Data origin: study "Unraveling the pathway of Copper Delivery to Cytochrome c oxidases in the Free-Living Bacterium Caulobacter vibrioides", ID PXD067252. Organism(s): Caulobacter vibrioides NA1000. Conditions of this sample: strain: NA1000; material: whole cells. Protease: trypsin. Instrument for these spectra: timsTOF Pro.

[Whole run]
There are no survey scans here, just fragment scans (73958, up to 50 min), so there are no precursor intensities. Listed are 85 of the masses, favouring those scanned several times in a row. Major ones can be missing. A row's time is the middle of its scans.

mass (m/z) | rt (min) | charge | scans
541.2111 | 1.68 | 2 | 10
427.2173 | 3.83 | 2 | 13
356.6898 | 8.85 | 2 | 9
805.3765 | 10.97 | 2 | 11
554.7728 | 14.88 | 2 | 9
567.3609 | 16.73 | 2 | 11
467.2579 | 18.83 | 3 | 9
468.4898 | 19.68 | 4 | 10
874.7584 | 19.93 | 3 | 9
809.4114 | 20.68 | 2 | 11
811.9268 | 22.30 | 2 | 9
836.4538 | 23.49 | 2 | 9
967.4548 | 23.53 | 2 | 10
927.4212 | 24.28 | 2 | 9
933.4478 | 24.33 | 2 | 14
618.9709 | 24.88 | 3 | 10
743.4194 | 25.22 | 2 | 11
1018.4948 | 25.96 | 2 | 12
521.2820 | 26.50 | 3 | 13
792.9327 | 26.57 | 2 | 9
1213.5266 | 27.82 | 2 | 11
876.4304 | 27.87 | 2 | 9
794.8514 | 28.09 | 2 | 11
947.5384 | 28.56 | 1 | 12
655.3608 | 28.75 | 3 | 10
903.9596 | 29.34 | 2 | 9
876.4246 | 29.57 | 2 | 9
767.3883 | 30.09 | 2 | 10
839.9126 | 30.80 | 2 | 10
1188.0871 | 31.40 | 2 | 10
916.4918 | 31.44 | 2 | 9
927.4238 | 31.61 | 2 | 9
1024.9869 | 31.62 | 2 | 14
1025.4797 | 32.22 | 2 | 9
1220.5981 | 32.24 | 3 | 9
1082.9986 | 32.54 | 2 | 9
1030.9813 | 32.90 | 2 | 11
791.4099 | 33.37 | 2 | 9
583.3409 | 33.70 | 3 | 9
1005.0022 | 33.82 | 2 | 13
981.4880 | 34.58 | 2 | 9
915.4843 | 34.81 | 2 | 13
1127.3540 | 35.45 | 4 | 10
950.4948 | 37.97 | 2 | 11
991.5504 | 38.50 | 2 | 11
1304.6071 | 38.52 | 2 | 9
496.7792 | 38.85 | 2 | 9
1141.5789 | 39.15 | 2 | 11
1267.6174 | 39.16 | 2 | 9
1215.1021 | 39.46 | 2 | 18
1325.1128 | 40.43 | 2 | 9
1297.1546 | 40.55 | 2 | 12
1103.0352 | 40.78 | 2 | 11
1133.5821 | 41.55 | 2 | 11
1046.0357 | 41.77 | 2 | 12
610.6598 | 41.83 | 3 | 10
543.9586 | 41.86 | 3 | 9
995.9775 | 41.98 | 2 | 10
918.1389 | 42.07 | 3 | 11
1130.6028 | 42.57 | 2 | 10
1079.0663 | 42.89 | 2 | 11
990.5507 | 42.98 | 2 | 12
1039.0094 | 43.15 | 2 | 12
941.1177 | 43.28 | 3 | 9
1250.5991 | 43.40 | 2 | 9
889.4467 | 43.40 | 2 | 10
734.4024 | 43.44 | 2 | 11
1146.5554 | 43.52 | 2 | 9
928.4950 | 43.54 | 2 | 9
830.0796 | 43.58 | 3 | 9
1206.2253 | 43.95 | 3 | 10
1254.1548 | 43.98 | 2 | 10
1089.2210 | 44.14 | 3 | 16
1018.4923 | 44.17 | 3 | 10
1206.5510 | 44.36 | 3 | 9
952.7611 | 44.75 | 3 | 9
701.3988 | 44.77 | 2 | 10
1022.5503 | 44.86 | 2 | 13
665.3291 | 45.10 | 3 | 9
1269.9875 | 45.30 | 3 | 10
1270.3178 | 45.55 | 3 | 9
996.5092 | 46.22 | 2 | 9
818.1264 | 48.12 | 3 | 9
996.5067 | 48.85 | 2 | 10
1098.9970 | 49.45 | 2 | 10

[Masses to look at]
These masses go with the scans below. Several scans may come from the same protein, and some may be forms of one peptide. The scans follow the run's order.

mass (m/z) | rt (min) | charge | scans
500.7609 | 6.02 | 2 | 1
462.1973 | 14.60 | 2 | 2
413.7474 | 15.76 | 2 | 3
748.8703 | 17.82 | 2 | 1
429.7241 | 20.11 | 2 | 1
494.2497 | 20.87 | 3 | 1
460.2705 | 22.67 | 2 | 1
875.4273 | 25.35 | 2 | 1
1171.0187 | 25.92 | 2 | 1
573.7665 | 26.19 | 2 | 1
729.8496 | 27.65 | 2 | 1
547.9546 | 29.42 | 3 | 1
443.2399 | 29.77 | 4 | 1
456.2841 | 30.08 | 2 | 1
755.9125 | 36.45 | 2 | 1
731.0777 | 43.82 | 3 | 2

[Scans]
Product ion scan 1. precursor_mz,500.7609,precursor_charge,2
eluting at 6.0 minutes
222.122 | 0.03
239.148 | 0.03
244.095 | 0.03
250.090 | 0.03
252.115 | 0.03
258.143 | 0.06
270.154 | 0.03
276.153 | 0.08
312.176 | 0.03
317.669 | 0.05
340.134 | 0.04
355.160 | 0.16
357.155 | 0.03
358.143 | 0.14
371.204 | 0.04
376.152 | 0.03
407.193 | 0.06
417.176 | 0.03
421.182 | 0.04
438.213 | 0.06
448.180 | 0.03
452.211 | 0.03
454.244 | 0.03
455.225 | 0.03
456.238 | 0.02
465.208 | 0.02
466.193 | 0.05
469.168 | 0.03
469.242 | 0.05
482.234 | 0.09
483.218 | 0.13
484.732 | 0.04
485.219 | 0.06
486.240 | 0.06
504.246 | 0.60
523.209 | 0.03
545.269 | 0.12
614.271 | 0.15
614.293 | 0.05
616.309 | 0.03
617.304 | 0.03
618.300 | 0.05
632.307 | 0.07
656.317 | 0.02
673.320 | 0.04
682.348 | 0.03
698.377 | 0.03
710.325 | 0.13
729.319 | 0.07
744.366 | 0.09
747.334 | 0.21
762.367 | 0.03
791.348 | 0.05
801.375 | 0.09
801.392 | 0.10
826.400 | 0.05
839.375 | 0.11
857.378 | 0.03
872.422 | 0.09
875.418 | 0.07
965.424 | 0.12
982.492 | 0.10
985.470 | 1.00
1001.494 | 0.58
Peak labels:
545.269 → y5
616.309 → y6
673.320 → y7
744.366 → y8
801.392 → y9
872.422 → y10
826.400 → b10
239.148 → b3-H2O
Possible peptides:
* KAGAGAPSADR (90%)
Source protein: L-sorbosone dehydrogenase (CCNA_00817, A0A0H3C4N5)

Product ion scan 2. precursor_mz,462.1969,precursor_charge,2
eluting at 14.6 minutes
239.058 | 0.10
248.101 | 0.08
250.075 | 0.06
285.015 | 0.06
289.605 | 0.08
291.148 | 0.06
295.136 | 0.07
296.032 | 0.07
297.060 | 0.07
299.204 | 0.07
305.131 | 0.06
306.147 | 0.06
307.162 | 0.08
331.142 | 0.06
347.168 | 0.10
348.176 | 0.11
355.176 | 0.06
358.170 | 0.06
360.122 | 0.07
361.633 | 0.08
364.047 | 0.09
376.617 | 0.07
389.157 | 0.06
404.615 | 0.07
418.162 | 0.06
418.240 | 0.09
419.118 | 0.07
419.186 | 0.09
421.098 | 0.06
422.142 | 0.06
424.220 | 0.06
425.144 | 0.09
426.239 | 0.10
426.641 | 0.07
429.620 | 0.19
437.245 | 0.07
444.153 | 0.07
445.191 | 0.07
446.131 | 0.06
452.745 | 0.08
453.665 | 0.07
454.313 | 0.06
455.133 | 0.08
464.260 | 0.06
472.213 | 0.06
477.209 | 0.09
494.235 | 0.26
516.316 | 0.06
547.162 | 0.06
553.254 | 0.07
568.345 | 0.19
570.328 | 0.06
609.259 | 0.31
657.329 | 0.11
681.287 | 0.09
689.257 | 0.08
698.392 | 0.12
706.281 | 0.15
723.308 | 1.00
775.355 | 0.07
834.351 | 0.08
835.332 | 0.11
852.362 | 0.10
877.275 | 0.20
Peak labels:
347.168 → y3
494.235 → y4
609.259 → y5
305.131 → y5²⁺
723.308 → y6
852.362 → y7
477.209 → y4-NH3
706.281 → y6-NH3
834.351 → y7-H2O
835.332 → y7-NH3
418.162 → y7-NH3²⁺
Possible peptides:
* AENDFGDR (99%)
Source protein: MA superfamily peptidase (CCNA_01122, A0A0H3C6I6)

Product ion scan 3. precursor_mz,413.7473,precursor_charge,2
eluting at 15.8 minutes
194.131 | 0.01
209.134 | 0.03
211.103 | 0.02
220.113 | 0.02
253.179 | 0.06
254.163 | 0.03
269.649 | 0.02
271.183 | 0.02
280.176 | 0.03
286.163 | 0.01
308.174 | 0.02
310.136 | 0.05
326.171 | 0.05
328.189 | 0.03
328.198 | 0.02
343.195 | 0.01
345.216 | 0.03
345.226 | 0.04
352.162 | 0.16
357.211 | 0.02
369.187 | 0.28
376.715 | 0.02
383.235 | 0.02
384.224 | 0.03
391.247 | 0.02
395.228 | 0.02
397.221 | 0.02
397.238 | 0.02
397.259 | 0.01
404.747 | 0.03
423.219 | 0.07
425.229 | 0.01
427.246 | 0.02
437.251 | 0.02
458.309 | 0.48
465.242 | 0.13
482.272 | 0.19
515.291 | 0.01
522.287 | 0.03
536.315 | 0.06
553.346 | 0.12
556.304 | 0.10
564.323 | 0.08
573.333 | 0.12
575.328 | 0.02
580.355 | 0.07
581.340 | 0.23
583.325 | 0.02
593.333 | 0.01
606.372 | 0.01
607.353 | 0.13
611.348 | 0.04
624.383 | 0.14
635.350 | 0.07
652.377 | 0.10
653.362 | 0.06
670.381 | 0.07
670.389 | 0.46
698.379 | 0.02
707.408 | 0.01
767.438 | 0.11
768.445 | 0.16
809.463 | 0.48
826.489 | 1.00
Peak labels:
345.226 → y3
458.309 → y4
573.333 → y5
670.389 → y6
254.163 → b2
369.187 → b3
482.272 → b4
581.340 → b5
652.377 → b6
328.198 → y3-NH3
556.304 → y5-NH3
653.362 → y6-NH3
352.162 → b3-NH3
465.242 → b4-NH3
635.350 → b6-NH3
553.346 → a5
624.383 → a6
404.747 → precursor-H2O²⁺
826.489 → precursor
326.171 → PDL internal
328.189 → DLV internal
Possible peptides:
* RPDLVAR (99%)
Source protein: L-sorbosone dehydrogenase (CCNA_00817, A0A0H3C4N5)

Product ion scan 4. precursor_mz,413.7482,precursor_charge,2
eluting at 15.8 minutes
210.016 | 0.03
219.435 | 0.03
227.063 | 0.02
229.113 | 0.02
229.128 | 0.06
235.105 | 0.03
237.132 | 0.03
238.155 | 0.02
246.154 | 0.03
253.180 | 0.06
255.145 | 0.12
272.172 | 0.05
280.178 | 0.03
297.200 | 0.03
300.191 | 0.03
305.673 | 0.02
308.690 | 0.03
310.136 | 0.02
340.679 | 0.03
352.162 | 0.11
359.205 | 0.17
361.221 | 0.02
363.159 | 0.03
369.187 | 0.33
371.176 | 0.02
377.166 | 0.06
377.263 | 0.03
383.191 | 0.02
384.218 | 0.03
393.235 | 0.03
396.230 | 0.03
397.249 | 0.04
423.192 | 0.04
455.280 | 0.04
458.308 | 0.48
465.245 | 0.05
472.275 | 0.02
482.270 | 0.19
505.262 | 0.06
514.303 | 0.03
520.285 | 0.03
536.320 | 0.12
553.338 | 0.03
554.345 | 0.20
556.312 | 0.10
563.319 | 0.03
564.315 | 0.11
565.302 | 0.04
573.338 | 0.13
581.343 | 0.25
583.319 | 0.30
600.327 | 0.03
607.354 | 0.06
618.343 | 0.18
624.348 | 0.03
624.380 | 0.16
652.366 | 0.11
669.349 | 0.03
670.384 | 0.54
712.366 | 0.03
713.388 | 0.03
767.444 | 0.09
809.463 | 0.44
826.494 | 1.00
The same precursor as scan 3 and at about the same time. Shared peaks include that scan's b3, b4, b5, b6, y4, y5 and y6.
Peak labels:
246.154 → y2
458.308 → y4
573.338 → y5
670.384 → y6
369.187 → b3
482.270 → b4
581.343 → b5
652.366 → b6
229.128 → y2-NH3
556.312 → y5-NH3
237.132 → b2-NH3
352.162 → b3-NH3
465.245 → b4-NH3
563.319 → b5-H2O
564.315 → b5-NH3
624.380 → a6
Possible peptides:
* RPDLVAR (99%)
Source protein: L-sorbosone dehydrogenase (CCNA_00817, A0A0H3C4N5)

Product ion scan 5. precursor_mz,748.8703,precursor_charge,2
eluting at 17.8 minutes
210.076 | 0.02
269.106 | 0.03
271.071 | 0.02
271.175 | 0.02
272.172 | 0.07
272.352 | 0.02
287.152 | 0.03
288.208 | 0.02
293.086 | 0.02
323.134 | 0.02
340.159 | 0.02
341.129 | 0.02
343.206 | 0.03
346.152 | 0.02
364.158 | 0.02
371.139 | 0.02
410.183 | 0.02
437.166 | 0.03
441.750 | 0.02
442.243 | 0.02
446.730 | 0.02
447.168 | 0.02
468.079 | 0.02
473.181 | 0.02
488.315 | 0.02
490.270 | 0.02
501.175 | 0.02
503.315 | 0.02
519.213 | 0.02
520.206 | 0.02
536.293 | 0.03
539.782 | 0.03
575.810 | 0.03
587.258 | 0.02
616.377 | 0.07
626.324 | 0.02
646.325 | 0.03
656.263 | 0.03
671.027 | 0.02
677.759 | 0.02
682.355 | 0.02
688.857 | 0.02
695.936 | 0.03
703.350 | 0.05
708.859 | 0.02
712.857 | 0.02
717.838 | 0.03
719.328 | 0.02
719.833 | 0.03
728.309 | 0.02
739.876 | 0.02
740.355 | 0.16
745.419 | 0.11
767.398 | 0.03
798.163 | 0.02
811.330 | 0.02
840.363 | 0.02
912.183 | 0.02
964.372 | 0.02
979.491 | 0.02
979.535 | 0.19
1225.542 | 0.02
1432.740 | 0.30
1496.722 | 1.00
Peak labels:
288.208 → y2
616.377 → y6
745.419 → y7
441.750 → y8²⁺
979.535 → y9
490.270 → y9²⁺
575.810 → y11²⁺
271.175 → y2-NH3
501.175 → b6-NH3
739.876 → precursor-H2O²⁺
740.355 → precursor-NH3²⁺
1496.722 → precursor
Possible peptides:
* AM(ox)GAGNPHETGAVLR (90%)
Source protein: Probable multidrug resistance protein NorM (norM, P58163)

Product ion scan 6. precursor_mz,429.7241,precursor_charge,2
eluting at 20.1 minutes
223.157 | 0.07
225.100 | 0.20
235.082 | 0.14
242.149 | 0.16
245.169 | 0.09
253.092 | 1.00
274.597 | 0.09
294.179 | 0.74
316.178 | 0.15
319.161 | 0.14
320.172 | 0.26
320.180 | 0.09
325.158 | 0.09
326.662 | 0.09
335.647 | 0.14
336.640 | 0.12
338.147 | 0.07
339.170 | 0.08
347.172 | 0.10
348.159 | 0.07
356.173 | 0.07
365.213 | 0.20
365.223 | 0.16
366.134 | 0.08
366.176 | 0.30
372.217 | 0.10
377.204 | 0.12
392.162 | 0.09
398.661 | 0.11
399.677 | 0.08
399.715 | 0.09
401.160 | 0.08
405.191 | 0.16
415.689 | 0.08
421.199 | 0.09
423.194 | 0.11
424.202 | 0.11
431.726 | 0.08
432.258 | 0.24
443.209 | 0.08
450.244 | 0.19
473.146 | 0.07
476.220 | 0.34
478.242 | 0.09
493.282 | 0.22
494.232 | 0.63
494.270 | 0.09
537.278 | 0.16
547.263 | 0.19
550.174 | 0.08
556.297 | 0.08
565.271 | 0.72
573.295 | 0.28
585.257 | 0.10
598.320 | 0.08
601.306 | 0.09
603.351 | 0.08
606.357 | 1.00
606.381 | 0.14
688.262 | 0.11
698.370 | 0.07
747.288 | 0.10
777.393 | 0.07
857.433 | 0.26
Peak labels:
294.179 → y2
365.223 → y3
493.282 → y5
606.357 → y6
372.217 → y7²⁺
253.092 → b2
366.176 → b3
423.194 → b4
494.232 → b5
565.271 → b6
235.082 → b2-H2O
405.191 → b4-H2O
476.220 → b5-H2O
547.263 → b6-H2O
225.100 → a2
537.278 → a6
242.149 → LGA internal
347.172 → GAAF internal
Possible peptides:
* DHLGAAFK (90%)
Source protein: MA superfamily peptidase (CCNA_01122, A0A0H3C6I6)

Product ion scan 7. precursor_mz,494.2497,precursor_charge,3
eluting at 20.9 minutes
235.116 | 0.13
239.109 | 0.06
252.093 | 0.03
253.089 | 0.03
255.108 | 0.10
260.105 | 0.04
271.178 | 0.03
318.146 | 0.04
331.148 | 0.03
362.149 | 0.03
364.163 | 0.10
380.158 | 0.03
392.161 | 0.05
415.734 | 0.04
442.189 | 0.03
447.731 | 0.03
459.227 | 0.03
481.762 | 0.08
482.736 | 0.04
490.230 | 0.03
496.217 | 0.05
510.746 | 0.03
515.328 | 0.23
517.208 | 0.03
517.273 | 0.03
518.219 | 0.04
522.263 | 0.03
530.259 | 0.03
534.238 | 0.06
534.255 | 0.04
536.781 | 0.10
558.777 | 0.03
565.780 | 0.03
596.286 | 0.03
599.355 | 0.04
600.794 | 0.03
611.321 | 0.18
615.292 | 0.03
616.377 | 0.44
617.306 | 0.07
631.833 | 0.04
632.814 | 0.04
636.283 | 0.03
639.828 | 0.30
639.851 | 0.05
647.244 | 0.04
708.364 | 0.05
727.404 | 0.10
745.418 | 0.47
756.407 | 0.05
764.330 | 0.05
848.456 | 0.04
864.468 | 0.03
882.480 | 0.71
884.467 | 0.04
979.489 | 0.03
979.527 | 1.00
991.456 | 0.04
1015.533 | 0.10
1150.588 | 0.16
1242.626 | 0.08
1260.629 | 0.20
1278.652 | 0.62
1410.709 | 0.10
Relative to scan 5, the neutral mass is about 16.00 Da lighter. Shared peaks include scan 5's y6, y7 and y9.
Peak labels:
515.328 → y5
616.377 → y6
745.418 → y7
882.480 → y8
979.527 → y9
1150.588 → y11
611.321 → y12²⁺
1278.652 → y13
639.828 → y13²⁺
260.105 → b3
331.148 → b4
271.178 → y2-NH3
599.355 → y6-NH3
727.404 → y7-H2O
864.468 → y8-H2O
481.762 → y9-NH3²⁺
1260.629 → y13-H2O
235.116 → PH internal
364.163 → PHE internal
Possible peptides:
* AMGAGNPHETGAVLR (99%)
Source protein: Probable multidrug resistance protein NorM (norM, P58163)

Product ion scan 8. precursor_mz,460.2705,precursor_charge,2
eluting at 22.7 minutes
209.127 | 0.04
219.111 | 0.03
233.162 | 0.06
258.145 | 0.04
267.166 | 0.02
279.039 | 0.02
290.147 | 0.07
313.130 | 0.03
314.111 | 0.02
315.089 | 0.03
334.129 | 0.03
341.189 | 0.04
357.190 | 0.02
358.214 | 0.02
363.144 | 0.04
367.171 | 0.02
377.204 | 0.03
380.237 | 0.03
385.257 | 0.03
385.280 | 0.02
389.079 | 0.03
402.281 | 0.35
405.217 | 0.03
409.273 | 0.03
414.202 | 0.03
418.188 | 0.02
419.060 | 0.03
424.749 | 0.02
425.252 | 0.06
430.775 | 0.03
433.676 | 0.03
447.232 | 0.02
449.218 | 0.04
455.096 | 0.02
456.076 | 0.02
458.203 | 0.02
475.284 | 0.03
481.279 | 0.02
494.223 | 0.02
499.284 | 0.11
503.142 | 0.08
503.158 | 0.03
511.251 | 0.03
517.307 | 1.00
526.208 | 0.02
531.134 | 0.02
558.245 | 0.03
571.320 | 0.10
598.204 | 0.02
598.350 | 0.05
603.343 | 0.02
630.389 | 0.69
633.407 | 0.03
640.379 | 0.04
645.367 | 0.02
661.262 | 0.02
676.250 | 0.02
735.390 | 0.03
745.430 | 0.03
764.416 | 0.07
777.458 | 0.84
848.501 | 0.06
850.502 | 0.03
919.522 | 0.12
Peak labels:
517.307 → y4
630.389 → y5
777.458 → y6
848.501 → y7
424.749 → y7²⁺
290.147 → b3
745.430 → b7
380.237 → y6-H2O²⁺
219.111 → AF internal
Possible peptides:
* AAFLTQIR (98%)
Source protein: MA superfamily peptidase (CCNA_01122, A0A0H3C6I6)

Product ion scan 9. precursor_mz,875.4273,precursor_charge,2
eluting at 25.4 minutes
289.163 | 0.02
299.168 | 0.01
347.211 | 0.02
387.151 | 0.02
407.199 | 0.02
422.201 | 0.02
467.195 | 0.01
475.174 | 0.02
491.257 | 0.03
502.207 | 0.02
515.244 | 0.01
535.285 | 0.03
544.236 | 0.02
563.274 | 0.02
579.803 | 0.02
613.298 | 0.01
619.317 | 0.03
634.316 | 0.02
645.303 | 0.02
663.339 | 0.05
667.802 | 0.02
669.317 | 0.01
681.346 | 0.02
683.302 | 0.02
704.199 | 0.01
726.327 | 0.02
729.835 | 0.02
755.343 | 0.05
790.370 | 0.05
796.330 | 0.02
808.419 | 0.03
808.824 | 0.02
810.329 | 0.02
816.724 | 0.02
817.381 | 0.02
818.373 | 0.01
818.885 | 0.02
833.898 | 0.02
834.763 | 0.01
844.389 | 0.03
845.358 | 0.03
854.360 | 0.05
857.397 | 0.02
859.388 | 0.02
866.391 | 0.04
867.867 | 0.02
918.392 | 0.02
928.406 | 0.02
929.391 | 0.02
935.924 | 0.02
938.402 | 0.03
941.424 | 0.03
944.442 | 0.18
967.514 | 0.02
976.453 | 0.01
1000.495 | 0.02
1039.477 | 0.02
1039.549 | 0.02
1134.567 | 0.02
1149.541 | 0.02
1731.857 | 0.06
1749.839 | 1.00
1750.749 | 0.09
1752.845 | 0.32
Peak labels:
289.163 → y2
941.424 → y8
729.835 → y13²⁺
407.199 → b3
563.274 → b5
866.391 → y7-H2O
663.339 → y12-H2O²⁺
535.285 → a5
Possible peptides:
* YKDGVFVGQHGSWNR (90%)
Source protein: L-sorbosone dehydrogenase (CCNA_00817, A0A0H3C4N5)

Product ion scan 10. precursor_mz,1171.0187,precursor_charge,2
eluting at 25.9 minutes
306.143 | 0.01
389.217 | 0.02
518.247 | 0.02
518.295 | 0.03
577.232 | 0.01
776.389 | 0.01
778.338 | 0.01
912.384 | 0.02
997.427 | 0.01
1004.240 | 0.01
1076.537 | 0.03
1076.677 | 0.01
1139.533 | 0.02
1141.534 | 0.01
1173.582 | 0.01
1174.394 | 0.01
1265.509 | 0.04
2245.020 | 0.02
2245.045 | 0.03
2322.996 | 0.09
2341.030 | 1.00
Peak labels:
389.217 → y3
518.247 → y4
1265.509 → y11
912.384 → y17²⁺
997.427 → y19²⁺
518.295 → b5
776.389 → b8
1076.537 → b11
2341.030 → precursor
Possible peptides:
* LYAAVGSNSNVGENGM(ox)ENEVDR (90%)
Source protein: L-sorbosone dehydrogenase (CCNA_00817, A0A0H3C4N5)

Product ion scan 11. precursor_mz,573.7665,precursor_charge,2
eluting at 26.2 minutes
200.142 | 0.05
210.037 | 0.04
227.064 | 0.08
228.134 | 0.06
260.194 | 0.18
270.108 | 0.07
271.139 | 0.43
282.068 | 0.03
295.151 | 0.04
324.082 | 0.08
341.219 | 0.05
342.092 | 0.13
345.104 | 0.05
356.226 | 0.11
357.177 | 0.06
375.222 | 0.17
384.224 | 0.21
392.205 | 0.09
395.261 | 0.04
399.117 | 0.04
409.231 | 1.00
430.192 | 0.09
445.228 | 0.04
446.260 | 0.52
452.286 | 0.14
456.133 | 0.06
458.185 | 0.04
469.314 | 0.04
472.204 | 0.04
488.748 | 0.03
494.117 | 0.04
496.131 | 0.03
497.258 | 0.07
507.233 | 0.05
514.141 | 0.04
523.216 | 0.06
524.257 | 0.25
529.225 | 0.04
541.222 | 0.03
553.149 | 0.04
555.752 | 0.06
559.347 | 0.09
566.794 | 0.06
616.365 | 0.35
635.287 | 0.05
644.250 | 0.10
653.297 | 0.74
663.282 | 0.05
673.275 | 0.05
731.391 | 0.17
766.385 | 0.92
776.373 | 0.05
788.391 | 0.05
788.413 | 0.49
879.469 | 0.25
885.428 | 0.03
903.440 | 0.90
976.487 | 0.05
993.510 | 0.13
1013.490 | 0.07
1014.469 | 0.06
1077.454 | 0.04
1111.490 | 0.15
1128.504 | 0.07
Peak labels:
260.194 → y2
375.222 → y3
446.260 → y4
559.347 → y5
616.365 → y6
731.391 → y7
788.413 → y8
903.440 → y9
885.428 → y9-H2O
1013.490 → y10-H2O
1014.469 → y10-NH3
227.064 → b2-NH3
342.092 → b3-NH3
399.117 → b4-NH3
514.141 → b5-NH3
345.104 → DGDG internal
357.177 → DGIA internal
Possible peptides:
* DQDGDGIADLK (99%)
Source protein: L-sorbosone dehydrogenase (CCNA_00817, A0A0H3C4N5)

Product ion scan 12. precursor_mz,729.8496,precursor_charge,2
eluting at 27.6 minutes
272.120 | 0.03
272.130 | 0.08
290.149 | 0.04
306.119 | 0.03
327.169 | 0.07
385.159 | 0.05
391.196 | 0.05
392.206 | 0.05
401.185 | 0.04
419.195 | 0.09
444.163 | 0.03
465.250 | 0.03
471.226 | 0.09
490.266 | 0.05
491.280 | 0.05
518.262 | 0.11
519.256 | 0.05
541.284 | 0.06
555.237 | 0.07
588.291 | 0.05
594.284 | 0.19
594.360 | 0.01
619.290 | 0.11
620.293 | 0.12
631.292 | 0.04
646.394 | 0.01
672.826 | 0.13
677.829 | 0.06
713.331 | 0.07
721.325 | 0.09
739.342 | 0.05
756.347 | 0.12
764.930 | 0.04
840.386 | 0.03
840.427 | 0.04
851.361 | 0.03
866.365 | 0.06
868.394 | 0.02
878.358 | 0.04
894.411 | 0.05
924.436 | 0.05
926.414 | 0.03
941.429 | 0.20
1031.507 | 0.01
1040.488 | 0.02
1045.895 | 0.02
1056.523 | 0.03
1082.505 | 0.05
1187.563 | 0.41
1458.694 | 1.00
Peak labels:
619.290 → y5
756.347 → y6
941.429 → y8
471.226 → y8²⁺
1040.488 → y9
1187.563 → y10
594.284 → y10²⁺
272.120 → b3
419.195 → b4
518.262 → b5
840.386 → b8
272.130 → y2-NH3
401.185 → b4-H2O
391.196 → a4
490.266 → a5
721.325 → precursor-NH3²⁺
Possible peptides:
* DGVFVGQHGSWNR (90%)
Source protein: L-sorbosone dehydrogenase (CCNA_00817, A0A0H3C4N5)

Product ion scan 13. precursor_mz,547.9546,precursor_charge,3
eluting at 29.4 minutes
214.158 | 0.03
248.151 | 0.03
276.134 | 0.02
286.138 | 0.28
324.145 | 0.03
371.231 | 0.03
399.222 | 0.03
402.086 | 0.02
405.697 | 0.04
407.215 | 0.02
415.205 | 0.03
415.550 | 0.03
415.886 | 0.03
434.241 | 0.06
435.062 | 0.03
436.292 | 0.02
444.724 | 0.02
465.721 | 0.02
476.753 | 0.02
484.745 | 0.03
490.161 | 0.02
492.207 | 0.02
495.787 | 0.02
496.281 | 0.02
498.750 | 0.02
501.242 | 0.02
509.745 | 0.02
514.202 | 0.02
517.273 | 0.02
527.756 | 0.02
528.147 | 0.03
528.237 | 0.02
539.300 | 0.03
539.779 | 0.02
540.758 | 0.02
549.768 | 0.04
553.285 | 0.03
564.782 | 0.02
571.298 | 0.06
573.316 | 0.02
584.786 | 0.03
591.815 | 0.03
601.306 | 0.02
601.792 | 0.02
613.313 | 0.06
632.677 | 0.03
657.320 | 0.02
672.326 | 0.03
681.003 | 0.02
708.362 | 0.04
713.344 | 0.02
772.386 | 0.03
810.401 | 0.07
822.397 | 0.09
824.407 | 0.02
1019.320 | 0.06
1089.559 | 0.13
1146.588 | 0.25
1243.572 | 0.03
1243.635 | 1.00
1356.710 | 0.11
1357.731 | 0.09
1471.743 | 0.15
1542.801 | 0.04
Peak labels:
434.241 → y3
571.298 → y4
708.362 → y5
822.397 → y6
1089.559 → y9
1146.588 → y10
1243.635 → y11
1356.710 → y12
1471.743 → y13
1542.801 → y14
286.138 → b3
399.222 → b4
496.281 → b5
553.285 → y4-H2O
564.782 → y10-H2O²⁺
613.313 → y11-H2O²⁺
371.231 → a4
324.145 → HW internal
Possible peptides:
* VADLPGGPLNHHWTK (80%)
* VADLPGGPINHHWTK (20%)
The sequence fits with Ile and with Leu.
Source protein: L-sorbosone dehydrogenase (CCNA_00817, A0A0H3C4N5)

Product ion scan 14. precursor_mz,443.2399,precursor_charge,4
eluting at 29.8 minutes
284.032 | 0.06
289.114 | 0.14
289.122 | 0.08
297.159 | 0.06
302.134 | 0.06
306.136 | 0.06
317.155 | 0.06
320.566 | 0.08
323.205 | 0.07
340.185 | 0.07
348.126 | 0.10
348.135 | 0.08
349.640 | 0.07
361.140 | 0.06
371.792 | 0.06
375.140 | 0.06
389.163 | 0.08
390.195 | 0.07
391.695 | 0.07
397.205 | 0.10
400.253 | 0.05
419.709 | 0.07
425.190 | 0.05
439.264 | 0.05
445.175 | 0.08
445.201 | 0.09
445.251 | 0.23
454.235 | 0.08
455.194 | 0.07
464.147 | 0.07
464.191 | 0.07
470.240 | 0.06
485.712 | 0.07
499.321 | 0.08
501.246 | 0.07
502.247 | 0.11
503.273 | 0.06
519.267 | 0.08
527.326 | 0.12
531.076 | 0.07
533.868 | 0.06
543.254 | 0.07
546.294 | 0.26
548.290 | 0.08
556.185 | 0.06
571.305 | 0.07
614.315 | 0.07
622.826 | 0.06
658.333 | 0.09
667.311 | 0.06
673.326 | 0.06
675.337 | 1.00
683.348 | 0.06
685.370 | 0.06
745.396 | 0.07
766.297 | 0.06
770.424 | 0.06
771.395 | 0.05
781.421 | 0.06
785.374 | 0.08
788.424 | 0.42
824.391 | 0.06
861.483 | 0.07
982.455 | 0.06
Peak labels:
571.305 → y4
527.326 → b5
397.205 → b4-NH3
499.321 → a5
Possible peptides:
* KVADLPGGPLNHHWTK (45%)
* KVADLPGGPINHHWTK (10%)
* other (45%)
The sequence fits with Ile and with Leu.
Source protein: L-sorbosone dehydrogenase (CCNA_00817, A0A0H3C4N5), if the peptide is right

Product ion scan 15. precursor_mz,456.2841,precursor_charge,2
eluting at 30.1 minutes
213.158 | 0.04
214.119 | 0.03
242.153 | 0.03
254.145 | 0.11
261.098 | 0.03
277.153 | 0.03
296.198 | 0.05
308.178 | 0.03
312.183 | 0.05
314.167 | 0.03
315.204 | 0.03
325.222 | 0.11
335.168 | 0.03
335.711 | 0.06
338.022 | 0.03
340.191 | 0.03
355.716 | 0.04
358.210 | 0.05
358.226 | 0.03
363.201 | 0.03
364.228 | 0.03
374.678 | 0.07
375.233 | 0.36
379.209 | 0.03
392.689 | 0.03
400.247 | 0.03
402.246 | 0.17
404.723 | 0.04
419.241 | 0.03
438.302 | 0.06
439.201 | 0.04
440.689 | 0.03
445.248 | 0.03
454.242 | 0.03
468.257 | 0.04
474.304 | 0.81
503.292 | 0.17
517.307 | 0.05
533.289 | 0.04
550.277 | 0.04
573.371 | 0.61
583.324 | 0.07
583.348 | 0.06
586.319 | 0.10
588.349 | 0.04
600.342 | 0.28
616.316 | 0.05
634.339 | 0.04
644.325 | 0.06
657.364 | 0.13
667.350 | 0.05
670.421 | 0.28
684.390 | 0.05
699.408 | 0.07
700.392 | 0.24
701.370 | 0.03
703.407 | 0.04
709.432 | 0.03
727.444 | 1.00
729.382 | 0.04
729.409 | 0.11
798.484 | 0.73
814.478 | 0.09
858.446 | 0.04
Peak labels:
375.233 → y3
474.304 → y4
573.371 → y5
670.421 → y6
335.711 → y6²⁺
727.444 → y7
364.228 → y7²⁺
798.484 → y8
242.153 → b3
358.210 → y3-NH3
709.432 → y7-H2O
355.716 → y7-NH3²⁺
213.158 → VL internal
296.198 → PVV internal
Possible peptides:
* LAGPVVLSR (90%)
Source protein: Probable multidrug resistance protein NorM (norM, P58163)

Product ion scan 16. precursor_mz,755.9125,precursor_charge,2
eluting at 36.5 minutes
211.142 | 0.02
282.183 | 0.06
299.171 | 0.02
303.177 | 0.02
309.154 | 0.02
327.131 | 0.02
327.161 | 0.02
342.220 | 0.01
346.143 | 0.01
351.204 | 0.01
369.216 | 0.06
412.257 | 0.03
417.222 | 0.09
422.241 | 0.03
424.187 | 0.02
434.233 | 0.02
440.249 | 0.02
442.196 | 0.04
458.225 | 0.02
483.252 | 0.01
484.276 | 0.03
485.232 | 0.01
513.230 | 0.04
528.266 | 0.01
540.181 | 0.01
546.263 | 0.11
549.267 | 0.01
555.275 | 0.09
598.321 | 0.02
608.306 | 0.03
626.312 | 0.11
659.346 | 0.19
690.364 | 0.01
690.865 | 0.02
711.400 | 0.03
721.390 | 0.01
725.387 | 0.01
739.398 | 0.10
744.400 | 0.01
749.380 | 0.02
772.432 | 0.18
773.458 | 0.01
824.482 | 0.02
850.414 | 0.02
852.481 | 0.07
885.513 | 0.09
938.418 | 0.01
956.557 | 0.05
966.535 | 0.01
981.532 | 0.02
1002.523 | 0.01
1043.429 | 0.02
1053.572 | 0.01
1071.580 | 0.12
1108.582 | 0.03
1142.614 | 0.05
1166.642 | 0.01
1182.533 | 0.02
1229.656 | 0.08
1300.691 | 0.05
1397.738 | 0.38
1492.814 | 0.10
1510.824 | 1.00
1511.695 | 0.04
Peak labels:
303.177 → y2
417.222 → y3
546.263 → y4
659.346 → y5
772.432 → y6
885.513 → y7
956.557 → y8
1071.580 → y9
1142.614 → y10
1229.656 → y11
1300.691 → y12
1397.738 → y13
211.142 → b2
282.183 → b3
369.216 → b4
440.249 → b5
555.275 → b6
626.312 → b7
739.398 → b8
852.481 → b9
1053.572 → y9-H2O
690.364 → y13-H2O²⁺
690.865 → y13-NH3²⁺
351.204 → b4-H2O
422.241 → b5-H2O
608.306 → b7-H2O
721.390 → b8-H2O
412.257 → a5
598.321 → a7
711.400 → a8
824.482 → a9
1510.824 → precursor
442.196 → PASAD internal
485.232 → LENQ internal
513.230 → PASADA internal
Possible peptides:
* LPASADALILENQR (99%)
Source protein: MA superfamily peptidase (CCNA_01122, A0A0H3C6I6)

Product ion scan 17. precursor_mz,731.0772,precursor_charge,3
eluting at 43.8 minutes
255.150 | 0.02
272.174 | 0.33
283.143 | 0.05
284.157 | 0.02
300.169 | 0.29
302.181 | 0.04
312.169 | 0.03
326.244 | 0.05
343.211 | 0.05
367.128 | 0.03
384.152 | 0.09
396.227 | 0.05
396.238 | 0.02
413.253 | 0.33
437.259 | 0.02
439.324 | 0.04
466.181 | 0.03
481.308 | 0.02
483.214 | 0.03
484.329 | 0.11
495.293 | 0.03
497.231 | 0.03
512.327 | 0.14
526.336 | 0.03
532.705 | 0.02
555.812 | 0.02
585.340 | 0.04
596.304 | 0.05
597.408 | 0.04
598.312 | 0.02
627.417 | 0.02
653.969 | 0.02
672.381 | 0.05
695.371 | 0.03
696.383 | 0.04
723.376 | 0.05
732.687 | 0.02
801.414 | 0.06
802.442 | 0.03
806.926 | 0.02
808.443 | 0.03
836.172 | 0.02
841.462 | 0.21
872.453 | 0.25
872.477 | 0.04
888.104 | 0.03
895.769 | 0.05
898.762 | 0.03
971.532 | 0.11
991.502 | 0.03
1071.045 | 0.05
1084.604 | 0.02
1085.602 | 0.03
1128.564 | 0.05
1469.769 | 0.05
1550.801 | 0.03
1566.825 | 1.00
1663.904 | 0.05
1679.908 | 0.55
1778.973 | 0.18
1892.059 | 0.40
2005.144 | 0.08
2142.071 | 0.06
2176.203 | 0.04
Peak labels:
343.211 → y3
585.340 → y5
672.381 → y6
801.414 → y7
872.453 → y8
971.532 → y9
1084.604 → y10
1469.769 → y14
1566.825 → y15
1679.908 → y16
1778.973 → y17
1892.059 → y18
2005.144 → y19
300.169 → b2
413.253 → b3
512.327 → b4
272.174 → a2
484.329 → a4
326.244 → LLV internal
384.152 → PNGD internal
439.324 → LLVL internal
596.304 → PNGDVL internal
1085.602 → y10+i
Possible peptides:
* WLLVLPNGDVLVAESNKPAR (99%)
Source protein: L-sorbosone dehydrogenase (CCNA_00817, A0A0H3C4N5)

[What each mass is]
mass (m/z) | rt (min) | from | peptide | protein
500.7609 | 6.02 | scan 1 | KAGAGAPSADR | L-sorbosone dehydrogenase (A0A0H3C4N5)
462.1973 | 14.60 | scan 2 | AENDFGDR | MA superfamily peptidase (A0A0H3C6I6)
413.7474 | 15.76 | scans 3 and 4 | RPDLVAR | L-sorbosone dehydrogenase (A0A0H3C4N5)
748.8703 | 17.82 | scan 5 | AM(ox)GAGNPHETGAVLR | norM
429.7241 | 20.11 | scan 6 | DHLGAAFK | MA superfamily peptidase (A0A0H3C6I6)
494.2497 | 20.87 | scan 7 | AMGAGNPHETGAVLR | norM
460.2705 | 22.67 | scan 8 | AAFLTQIR | MA superfamily peptidase (A0A0H3C6I6)
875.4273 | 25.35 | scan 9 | YKDGVFVGQHGSWNR | L-sorbosone dehydrogenase (A0A0H3C4N5)
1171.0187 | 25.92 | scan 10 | LYAAVGSNSNVGENGM(ox)ENEVDR | L-sorbosone dehydrogenase (A0A0H3C4N5)
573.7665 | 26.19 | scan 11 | DQDGDGIADLK | L-sorbosone dehydrogenase (A0A0H3C4N5)
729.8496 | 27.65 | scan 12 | DGVFVGQHGSWNR | L-sorbosone dehydrogenase (A0A0H3C4N5)
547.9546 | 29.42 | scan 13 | VADLPGGPLNHHWTK (I or L uncertain) | L-sorbosone dehydrogenase (A0A0H3C4N5)
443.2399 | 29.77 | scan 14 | KVADLPGGPLNHHWTK (only a guess) | L-sorbosone dehydrogenase (A0A0H3C4N5), if the peptide is right
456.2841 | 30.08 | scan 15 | LAGPVVLSR | norM
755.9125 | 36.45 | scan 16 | LPASADALILENQR | MA superfamily peptidase (A0A0H3C6I6)
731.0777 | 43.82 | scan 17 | WLLVLPNGDVLVAESNKPAR | L-sorbosone dehydrogenase (A0A0H3C4N5)

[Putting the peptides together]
- Scans 1, 3, 4, 9, 10, 11, 12, 13 and 17: 8 peptides of L-sorbosone dehydrogenase (CCNA_00817, A0A0H3C4N5). These scans cover residues 85-104, 122-132, 138-148, 195-209, 220-241, 325-331 and 360-374 of its 442 residues. Scan 14 may belong here too.
- Scans 2, 6, 8 and 16: 4 peptides of MA superfamily peptidase (CCNA_01122, A0A0H3C6I6). These scans cover residues 290-303, 314-321, 340-347 and 395-402 of its 511 residues.
- Scans 5, 7 and 15: 2 peptides of Probable multidrug resistance protein NorM (norM, P58163). These scans cover residues 35-43 and 96-110 of its 471 residues.